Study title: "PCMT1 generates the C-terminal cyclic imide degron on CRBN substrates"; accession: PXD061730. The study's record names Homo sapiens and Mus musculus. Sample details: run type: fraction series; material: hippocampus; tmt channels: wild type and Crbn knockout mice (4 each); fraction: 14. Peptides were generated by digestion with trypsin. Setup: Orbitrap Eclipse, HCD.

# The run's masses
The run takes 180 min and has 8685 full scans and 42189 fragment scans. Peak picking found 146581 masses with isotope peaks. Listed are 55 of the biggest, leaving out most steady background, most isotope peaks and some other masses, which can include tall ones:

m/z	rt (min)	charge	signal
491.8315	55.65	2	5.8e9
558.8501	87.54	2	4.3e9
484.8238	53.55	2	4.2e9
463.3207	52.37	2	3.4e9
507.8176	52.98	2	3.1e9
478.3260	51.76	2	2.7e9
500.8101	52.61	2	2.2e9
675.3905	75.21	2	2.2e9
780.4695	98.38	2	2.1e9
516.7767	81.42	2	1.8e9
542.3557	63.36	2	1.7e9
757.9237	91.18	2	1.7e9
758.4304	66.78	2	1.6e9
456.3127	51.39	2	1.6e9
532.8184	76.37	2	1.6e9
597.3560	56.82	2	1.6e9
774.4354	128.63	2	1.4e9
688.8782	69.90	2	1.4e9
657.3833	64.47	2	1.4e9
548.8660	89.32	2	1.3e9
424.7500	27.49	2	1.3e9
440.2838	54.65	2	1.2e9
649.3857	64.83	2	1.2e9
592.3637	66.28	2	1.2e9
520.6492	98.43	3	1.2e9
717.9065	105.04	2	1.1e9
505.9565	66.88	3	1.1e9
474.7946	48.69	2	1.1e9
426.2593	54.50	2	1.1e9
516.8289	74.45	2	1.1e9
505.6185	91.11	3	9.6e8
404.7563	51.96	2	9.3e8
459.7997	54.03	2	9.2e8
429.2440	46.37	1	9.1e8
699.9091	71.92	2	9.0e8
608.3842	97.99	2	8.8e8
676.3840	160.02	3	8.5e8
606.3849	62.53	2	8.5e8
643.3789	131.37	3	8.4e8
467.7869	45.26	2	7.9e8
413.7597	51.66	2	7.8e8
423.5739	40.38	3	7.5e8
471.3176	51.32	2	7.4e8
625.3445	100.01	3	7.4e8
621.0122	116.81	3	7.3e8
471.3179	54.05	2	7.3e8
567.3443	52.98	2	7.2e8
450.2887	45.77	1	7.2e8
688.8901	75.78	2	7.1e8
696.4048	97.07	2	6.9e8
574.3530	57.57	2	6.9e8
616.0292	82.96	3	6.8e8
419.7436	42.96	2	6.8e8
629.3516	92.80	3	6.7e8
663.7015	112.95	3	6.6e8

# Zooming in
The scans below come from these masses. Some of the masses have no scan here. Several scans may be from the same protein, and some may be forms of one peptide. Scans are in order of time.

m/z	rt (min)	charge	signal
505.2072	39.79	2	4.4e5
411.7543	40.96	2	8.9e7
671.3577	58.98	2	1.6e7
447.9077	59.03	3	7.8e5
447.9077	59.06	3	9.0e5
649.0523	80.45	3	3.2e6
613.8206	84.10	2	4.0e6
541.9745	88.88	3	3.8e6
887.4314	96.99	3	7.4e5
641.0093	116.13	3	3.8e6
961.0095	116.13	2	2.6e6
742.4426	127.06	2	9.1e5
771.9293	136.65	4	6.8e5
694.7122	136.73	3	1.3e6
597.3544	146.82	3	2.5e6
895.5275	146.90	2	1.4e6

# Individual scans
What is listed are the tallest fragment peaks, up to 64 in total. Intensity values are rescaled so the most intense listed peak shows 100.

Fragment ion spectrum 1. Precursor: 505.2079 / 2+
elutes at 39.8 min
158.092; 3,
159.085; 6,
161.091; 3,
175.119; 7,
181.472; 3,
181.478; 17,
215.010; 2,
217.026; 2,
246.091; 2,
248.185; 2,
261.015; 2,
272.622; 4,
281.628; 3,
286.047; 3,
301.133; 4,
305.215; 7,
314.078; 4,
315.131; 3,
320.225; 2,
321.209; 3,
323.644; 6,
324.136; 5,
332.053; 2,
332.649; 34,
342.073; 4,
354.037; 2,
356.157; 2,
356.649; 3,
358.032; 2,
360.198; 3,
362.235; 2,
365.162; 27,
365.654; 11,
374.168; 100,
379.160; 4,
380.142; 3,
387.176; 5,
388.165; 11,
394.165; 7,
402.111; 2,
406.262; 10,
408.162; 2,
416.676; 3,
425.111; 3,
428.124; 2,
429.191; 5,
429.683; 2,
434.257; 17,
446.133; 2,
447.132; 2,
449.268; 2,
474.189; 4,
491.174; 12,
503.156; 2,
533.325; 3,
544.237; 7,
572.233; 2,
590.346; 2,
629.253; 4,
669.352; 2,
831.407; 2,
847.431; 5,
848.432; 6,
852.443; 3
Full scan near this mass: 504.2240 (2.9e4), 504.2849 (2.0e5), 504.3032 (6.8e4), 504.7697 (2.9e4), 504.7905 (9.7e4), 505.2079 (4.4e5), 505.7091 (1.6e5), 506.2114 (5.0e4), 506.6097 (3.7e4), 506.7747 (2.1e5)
Possible identities: unidentified

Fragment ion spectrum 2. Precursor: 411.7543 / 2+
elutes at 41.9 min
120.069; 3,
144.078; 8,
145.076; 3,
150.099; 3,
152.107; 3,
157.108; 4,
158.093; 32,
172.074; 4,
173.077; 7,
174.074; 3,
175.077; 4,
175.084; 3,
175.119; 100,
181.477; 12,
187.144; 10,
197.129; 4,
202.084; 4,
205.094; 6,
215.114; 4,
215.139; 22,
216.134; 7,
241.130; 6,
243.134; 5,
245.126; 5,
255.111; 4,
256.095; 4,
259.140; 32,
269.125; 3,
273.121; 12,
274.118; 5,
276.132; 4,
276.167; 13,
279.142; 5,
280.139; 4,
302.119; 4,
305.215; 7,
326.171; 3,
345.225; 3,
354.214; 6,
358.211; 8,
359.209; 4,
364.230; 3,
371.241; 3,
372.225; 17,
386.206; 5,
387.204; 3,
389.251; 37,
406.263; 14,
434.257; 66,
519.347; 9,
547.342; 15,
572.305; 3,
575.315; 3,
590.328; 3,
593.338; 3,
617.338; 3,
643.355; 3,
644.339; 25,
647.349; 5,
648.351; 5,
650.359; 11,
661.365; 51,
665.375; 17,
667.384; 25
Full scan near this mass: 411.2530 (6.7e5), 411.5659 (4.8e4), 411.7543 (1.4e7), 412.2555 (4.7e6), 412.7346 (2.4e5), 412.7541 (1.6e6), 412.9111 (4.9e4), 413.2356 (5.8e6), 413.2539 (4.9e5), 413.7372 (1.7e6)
Possible identities: no reliable match

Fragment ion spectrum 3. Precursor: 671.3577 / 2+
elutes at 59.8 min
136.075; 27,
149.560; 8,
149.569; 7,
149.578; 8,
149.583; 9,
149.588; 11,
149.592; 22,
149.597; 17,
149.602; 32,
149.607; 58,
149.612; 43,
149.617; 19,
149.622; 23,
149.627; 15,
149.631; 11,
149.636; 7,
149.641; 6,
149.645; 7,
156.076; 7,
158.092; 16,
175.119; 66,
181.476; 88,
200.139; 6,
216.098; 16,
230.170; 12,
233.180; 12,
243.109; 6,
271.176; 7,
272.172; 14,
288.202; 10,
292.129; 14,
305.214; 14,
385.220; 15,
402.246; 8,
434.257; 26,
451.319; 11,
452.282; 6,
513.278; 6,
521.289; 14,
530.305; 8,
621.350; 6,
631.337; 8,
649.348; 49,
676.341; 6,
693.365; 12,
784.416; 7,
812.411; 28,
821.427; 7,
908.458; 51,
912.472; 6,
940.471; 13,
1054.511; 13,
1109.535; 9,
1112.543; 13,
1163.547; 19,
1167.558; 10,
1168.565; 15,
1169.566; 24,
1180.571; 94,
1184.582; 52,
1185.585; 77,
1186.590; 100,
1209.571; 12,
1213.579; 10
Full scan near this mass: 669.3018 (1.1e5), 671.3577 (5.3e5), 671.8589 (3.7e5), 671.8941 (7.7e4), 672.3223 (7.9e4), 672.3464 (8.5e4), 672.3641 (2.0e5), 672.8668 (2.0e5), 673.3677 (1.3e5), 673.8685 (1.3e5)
Possible identities:
* [+304.2071]-ESQYQNLR (99%)
Protein: IQ motif and SEC7 domain-containing protein 2 (Iqsec2, Q5DU25)
Fragment ions: immonium Y 136.075; y1-NH3 158.092; y1 175.119; y2-NH3 271.176; y2 288.202; tag ion 305.214; y3-NH3 385.220; y3 402.246; b1 434.257; y4-NH3 513.278; b2 521.289; y4 530.305; a3 621.350; b3-H2O 631.337; b3 649.348; y5-NH3 676.341; y5 693.365; a4 784.416; b4 812.411; y6 821.427; y7 908.458; a5 912.472; b5 940.471; b6 1054.511

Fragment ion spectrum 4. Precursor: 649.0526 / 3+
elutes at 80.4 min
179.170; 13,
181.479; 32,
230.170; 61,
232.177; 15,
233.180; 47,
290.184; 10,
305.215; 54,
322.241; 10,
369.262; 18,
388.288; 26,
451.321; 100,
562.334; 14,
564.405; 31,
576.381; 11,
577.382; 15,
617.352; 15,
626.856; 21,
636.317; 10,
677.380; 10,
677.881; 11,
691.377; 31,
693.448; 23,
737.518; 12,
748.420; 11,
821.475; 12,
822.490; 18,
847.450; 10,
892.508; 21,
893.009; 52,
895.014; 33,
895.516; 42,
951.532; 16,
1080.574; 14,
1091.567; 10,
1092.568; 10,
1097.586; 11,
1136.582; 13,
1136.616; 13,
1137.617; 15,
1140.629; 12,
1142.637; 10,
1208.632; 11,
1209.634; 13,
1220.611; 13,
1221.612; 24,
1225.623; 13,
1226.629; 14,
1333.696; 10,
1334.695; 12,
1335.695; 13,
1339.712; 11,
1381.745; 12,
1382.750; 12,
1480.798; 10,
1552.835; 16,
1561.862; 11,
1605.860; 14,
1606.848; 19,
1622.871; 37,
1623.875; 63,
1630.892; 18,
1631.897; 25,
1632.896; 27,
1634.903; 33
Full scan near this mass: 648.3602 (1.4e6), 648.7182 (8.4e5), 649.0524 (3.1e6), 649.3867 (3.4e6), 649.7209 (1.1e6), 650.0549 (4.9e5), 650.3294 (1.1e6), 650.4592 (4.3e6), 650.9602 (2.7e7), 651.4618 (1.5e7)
Possible identities:
* [+304.2071]-K[+304.2071]QEEEEIK[+304.2071] (99%)
Protein: IQ motif and SEC7 domain-containing protein 2 (Iqsec2, Q5DU25)
Fragment ions: tag ion 305.215; b1++ 369.262; y1 451.321; b4++ 562.334; y2 564.405; b5++ 626.856; b6++ 691.377; y3 693.448; b1 737.518; y4 822.490; y5 951.532; y6 1080.574; y7 1208.632; y7 13C 1209.634; b6 1381.745; b6 13C 1382.750

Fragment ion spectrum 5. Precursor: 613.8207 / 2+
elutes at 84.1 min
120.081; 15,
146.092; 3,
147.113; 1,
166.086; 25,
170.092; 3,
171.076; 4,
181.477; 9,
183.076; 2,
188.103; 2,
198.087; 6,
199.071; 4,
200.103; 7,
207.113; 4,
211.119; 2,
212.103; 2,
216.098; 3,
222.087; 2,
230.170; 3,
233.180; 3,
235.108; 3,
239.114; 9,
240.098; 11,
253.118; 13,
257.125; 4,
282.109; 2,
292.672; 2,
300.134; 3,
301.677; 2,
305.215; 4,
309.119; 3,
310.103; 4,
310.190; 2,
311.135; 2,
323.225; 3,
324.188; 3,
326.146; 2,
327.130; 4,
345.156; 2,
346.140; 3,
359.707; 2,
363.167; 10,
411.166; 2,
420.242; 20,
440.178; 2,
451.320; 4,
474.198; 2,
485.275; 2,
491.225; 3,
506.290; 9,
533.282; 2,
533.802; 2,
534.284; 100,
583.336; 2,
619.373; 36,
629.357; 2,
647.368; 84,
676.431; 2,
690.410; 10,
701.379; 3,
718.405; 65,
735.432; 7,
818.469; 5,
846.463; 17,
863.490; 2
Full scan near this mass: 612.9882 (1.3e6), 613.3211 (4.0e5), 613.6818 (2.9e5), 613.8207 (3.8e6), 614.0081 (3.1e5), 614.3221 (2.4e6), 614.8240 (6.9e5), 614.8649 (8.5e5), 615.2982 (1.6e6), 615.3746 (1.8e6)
Possible identities:
* [+304.2071]-DNLAQQSF (99%)
Protein: Charged multivesicular body protein 5 (Chmp5, Q9D7S9)
Fragment ions: immonium F 120.081; y1 166.086; int(QS-CO) 188.103; int(QS-H2O) 198.087; int(AQ) 200.103; int(QS) 216.098; y2-H2O 235.108; y2 253.118; int(QQ) 257.125; tag ion 305.215; y3-H2O 363.167; b1 420.242; y4-H2O 491.225; a2 506.290; b2 534.284; a3 619.373; b3-H2O 629.357; b3 647.368; a4 690.410; b4-NH3 701.379; b4 718.405; a5 818.469; b5 846.463

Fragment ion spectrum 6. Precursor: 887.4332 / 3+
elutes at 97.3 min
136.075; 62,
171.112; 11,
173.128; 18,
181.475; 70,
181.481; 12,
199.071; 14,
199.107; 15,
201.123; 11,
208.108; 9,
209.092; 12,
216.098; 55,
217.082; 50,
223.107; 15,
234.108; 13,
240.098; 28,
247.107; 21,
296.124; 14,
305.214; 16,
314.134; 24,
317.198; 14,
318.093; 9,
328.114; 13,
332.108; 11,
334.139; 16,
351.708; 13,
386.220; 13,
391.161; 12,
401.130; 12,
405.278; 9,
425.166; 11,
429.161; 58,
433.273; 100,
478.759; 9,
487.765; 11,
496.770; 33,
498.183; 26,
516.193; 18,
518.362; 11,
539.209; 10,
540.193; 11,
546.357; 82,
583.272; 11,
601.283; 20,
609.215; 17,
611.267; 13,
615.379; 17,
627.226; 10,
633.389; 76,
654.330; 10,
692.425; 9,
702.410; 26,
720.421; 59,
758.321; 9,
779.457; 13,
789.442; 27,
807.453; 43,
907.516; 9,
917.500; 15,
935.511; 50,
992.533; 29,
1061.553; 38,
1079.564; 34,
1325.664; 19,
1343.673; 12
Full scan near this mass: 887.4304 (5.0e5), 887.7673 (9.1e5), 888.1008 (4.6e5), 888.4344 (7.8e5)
Possible identities:
* [+304.2071]-QLSSSQGSYTVVQPTDDSLEQS (90%)
Protein: FERM domain-containing protein 8 (Frmd8, Q3UFK8)
Fragment ions: immonium Y 136.075; int(PT-CO) 171.112; int(LS-CO) 173.128; int(PT) 199.107; int(LS) 201.123; y2-H2O 216.098; y2-NH3 217.082; y2 234.108; int(PTD-H2O) 296.124; tag ion 305.214; int(PTD) 314.134; int(DDS) 318.093; int(TDD) 332.108; a1 405.278; int(PTDD) 429.161; b1 433.273; int(PTDDS) 516.193; a2 518.362; b2 546.357; b3-H2O 615.379; b3 633.389; a4 692.425; b4-H2O 702.410; b4 720.421; a5 779.457; b5-H2O 789.442; b5 807.453; a6 907.516; b6-H2O 917.500; b6 935.511; b7 992.533; b8-H2O 1061.553; b8 1079.564; b10-H2O 1325.664; b10 1343.673

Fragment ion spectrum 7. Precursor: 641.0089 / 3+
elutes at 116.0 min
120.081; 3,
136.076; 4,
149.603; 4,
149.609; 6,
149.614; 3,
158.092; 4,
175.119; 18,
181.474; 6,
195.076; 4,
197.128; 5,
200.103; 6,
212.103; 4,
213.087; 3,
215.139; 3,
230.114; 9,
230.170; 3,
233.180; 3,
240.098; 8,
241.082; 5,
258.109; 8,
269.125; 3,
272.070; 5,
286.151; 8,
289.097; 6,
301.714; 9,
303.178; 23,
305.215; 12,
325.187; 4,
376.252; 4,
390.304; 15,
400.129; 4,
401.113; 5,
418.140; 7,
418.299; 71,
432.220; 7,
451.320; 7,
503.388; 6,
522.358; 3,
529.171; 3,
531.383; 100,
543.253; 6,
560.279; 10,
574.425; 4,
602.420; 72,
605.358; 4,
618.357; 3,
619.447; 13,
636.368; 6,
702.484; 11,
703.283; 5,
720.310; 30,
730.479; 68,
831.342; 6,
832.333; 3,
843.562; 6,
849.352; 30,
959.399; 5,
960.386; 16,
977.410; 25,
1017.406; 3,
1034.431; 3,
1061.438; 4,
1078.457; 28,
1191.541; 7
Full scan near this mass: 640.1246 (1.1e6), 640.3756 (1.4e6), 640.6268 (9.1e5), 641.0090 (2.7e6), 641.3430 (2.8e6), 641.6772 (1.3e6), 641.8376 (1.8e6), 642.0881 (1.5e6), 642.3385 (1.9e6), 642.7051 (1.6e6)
Possible identities:
* [+304.2071]-LLAQLTQEC[+57.0215]QEQR (99%)
Protein: 1-phosphatidylinositol 4,5-bisphosphate phosphodiesterase beta-3 (Plcb3, P51432)
Fragment ions: y1-NH3 158.092; y1 175.119; int(LT-H2O) 197.128; int(AQ) 200.103; int(TQ-H2O) 212.103; int(LT) 215.139; int(TQ) 230.114; int(QE-H2O) 240.098; int(QE) 258.109; y2-NH3 286.151; int(C[+57.0215]Q) 289.097; y2 303.178; tag ion 305.215; a1 390.304; int(QEC[+57.0215]-H2O) 400.129; int(QEC[+57.0215]) 418.140; b1 418.299; y3 432.220; a2 503.388; b2 531.383; y4-NH3 543.253; y4 560.279; a3 574.425; b3 602.420; a4 702.484; y5-NH3 703.283; y5 720.310; b4 730.479; y6-H2O 831.342; y6-NH3 832.333; b5 843.562; y6 849.352; y7-H2O 959.399; y7-NH3 960.386; y7 977.410; y8-NH3 1061.438; y8 1078.457; y9 1191.541

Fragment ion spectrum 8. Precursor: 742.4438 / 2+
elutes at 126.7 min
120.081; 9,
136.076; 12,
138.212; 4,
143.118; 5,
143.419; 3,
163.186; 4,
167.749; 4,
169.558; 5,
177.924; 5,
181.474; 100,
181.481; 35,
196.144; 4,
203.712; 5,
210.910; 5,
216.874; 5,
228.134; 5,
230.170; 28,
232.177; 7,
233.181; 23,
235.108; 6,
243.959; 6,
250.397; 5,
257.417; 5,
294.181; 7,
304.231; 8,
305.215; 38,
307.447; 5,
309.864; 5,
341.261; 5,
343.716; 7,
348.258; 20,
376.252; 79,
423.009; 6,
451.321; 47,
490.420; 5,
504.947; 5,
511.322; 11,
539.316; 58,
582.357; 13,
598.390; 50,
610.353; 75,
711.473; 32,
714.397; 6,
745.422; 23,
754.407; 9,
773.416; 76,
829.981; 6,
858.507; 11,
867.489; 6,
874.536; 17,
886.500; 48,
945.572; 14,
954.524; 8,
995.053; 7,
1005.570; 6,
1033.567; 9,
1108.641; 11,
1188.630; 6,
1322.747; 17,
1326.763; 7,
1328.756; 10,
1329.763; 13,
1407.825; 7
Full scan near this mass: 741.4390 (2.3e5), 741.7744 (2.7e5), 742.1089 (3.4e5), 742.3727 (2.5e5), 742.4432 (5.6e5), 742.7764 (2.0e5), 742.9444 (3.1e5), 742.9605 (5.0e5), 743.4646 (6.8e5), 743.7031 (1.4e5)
Possible identities:
* [+304.2071]-AYAYLFK[+304.2071] (99%)
Protein: Ras-related protein Rab-2A (Rab2a, P53994)
Fragment ions: immonium F 120.081; immonium Y 136.076; int(YA) 235.108; tag ion 305.215; a1 348.258; b1 376.252; y1 451.321; a2 511.322; b2 539.316; a3 582.357; y2 598.390; b3 610.353; y3 711.473; a4 745.422; b4 773.416; a5 858.507; y4 874.536; b5 886.500; y5 945.572; a6 1005.570; b6 1033.567; y6 1108.641

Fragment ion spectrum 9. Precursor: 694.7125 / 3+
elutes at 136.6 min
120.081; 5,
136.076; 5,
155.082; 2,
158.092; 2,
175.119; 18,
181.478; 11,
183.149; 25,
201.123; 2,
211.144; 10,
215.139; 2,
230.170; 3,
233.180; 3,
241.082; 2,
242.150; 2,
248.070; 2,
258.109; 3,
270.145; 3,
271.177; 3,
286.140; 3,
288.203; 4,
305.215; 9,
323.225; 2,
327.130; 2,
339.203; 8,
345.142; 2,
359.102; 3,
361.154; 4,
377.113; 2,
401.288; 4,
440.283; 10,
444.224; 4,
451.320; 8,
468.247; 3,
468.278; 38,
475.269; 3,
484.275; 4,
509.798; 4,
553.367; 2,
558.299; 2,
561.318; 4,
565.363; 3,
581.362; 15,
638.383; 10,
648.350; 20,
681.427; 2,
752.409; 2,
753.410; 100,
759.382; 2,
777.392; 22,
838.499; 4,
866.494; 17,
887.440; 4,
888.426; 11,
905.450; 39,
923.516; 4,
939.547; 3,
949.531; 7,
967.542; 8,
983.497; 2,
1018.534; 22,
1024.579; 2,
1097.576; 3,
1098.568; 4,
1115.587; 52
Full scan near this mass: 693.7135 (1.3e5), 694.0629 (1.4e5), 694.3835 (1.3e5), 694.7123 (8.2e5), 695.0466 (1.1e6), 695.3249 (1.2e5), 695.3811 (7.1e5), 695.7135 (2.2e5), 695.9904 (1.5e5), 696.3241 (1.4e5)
Possible identities:
* [+304.2071]-YLGDLTPLQESC[+57.0215]LIR (99%)
Protein: SEC14-like protein 1 (Sec14l1, A8Y5H7)
Fragment ions: immonium Y 136.076; y1-NH3 158.092; y1 175.119; int(PL-CO) 183.149; int(PL) 211.144; int(LT) 215.139; int(LQ) 242.150; int(SC[+57.0215]) 248.070; int(QE) 258.109; y2-NH3 271.177; int(LGD) 286.140; y2 288.203; tag ion 305.215; int(QES-H2O) 327.130; int(PLQ) 339.203; int(QES) 345.142; int(ESC[+57.0215]-H2O) 359.102; int(SC[+57.0215]L) 361.154; int(ESC[+57.0215]) 377.113; y3 401.288; a1 440.283; y7-H2O++ 444.224; int(PLQE) 468.247; b1 468.278; a2 553.367; y9++ 558.299; y4 561.318; b2 581.362; b3 638.383; y5 648.350; b4 753.410; y6-H2O 759.382; y6 777.392; a5 838.499; b5 866.494; y7-H2O 887.440; y7-NH3 888.426; y7 905.450; a6 939.547; b6-H2O 949.531; b6 967.542; y8 1018.534; y9-H2O 1097.576; y9-NH3 1098.568; y9 1115.587

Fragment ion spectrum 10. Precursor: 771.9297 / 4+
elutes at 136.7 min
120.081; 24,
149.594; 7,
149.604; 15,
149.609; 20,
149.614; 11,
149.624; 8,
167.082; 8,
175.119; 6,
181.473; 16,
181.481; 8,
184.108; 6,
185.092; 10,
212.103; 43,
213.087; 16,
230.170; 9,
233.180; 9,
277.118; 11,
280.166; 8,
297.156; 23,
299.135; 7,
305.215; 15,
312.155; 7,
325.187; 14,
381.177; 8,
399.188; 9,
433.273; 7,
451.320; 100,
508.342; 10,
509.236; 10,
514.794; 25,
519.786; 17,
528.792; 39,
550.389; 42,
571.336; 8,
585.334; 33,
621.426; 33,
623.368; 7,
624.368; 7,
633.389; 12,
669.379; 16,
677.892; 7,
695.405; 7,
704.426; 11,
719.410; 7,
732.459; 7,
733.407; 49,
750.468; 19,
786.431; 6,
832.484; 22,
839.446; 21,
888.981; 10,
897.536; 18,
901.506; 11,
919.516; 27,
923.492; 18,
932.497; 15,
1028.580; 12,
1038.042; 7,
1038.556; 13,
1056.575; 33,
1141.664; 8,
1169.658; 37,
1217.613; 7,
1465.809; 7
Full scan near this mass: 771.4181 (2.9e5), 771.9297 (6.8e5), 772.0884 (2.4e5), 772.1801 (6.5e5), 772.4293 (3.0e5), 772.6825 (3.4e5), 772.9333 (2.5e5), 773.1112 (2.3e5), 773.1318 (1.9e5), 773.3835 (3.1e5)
Possible identities:
* [+304.2071]-QSLAQSHLPAQPDVSPNIFEAVK[+304.2071] (99%)
Protein: Citron Rho-interacting kinase (Cit, P49025)
Fragment ions: immonium F 120.081; int(SP-H2O) 167.082; int(PN-CO) 184.108; int(SP) 185.092; int(PN) 212.103; int(PD) 213.087; int(FE) 277.118; int(PAQ) 297.156; int(SPN) 299.135; tag ion 305.215; int(PDV) 312.155; int(PNI) 325.187; int(PDVS) 399.188; b1 433.273; y1 451.320; int(PAQPD) 509.236; b7-H2O++ 519.786; b7++ 528.792; y2 550.389; b8++ 585.334; y3 621.426; b3 633.389; b10++ 669.379; y10-H2O++ 695.405; b4 704.426; y4-H2O 732.459; b11++ 733.407; y4 750.468; b5 832.484; b13++ 839.446; b14++ 888.981; y5 897.536; b6-H2O 901.506; b6 919.516; b15-H2O++ 923.492; b15++ 932.497; a7 1028.580; b17++ 1038.042; b7-H2O 1038.556; b7 1056.575; a8 1141.664; b8 1169.658; b11 1465.809

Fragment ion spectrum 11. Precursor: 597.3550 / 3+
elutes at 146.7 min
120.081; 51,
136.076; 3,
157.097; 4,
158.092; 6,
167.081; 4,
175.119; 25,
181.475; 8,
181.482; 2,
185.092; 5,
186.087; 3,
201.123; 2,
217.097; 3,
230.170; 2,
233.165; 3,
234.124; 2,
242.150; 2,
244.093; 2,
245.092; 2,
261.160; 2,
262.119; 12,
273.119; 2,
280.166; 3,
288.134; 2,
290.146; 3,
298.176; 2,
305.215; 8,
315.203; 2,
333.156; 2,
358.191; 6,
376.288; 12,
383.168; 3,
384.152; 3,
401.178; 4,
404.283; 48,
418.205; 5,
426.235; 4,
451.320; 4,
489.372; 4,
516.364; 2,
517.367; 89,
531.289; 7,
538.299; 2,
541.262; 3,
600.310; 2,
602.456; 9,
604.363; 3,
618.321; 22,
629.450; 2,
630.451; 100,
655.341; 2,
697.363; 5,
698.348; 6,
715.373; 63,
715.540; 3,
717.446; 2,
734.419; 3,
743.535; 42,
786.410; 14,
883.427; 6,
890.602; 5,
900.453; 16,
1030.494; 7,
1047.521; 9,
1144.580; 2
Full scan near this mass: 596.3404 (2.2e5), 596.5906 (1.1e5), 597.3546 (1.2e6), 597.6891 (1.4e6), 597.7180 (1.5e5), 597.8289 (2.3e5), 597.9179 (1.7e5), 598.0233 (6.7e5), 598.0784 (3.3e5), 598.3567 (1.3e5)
Possible identities:
* [+304.2071]-VLIIFNAPSLQDR (99%)
Protein: IQ motif and SEC7 domain-containing protein 2 (Iqsec2, Q5DU25)
Fragment ions: immonium F 120.081; int(PS-CO) 157.097; y1-NH3 158.092; int(PS-H2O) 167.081; y1 175.119; int(PS) 185.092; int(NA) 186.087; int(SL) 201.123; int(IF-CO) 233.165; int(FN-CO) 234.124; int(LQ) 242.150; int(QD) 244.093; int(IF) 261.160; int(FN) 262.119; y2-NH3 273.119; int(PSL-H2O) 280.166; y2 290.146; int(PSL) 298.176; tag ion 305.215; int(FNA) 333.156; y6++ 358.191; a1 376.288; y3-NH3 401.178; b1 404.283; y3 418.205; int(PSLQ) 426.235; a2 489.372; b2 517.367; y4 531.289; int(PSLQD) 541.262; y5-H2O 600.310; a3 602.456; y5 618.321; b3 630.451; y6-H2O 697.363; y6-NH3 698.348; y6 715.373; a4 715.540; b4 743.535; y7 786.410; y8-NH3 883.427; b5 890.602; y8 900.453; y9-NH3 1030.494; y9 1047.521

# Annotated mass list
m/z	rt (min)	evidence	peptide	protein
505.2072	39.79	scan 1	unlabelled	-
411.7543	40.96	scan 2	unlabelled	-
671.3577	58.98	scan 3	[+304.2071]-ESQYQNLR	Iqsec2
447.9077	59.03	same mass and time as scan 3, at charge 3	[+304.2071]-ESQYQNLR	Iqsec2
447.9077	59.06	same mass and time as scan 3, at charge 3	[+304.2071]-ESQYQNLR	Iqsec2
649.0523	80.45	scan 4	[+304.2071]-K[+304.2071]QEEEEIK[+304.2071]	Iqsec2
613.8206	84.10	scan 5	[+304.2071]-DNLAQQSF	Chmp5
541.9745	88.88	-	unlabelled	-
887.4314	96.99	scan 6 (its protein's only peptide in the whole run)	[+304.2071]-QLSSSQGSYTVVQPTDDSLEQS	Frmd8 (rests on one peptide)
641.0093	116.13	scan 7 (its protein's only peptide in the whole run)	[+304.2071]-LLAQLTQEC[+57.0215]QEQR	Plcb3 (rests on one peptide)
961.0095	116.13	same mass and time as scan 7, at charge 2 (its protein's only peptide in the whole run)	[+304.2071]-LLAQLTQEC[+57.0215]QEQR	Plcb3 (rests on one peptide)
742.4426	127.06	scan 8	[+304.2071]-AYAYLFK[+304.2071]	Rab2a
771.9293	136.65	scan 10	[+304.2071]-QSLAQSHLPAQPDVSPNIFEAVK[+304.2071]	Cit
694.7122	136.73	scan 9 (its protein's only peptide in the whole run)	[+304.2071]-YLGDLTPLQESC[+57.0215]LIR	Sec14l1 (rests on one peptide)
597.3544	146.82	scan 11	[+304.2071]-VLIIFNAPSLQDR	Iqsec2
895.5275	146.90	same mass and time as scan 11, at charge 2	[+304.2071]-VLIIFNAPSLQDR	Iqsec2

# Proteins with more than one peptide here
- Scans 3, 4 and 11: 3 peptides of IQ motif and SEC7 domain-containing protein 2 (Iqsec2, Q5DU25). These scans cover residues 86-93, 297-304 and 1047-1059 of its 1478 residues.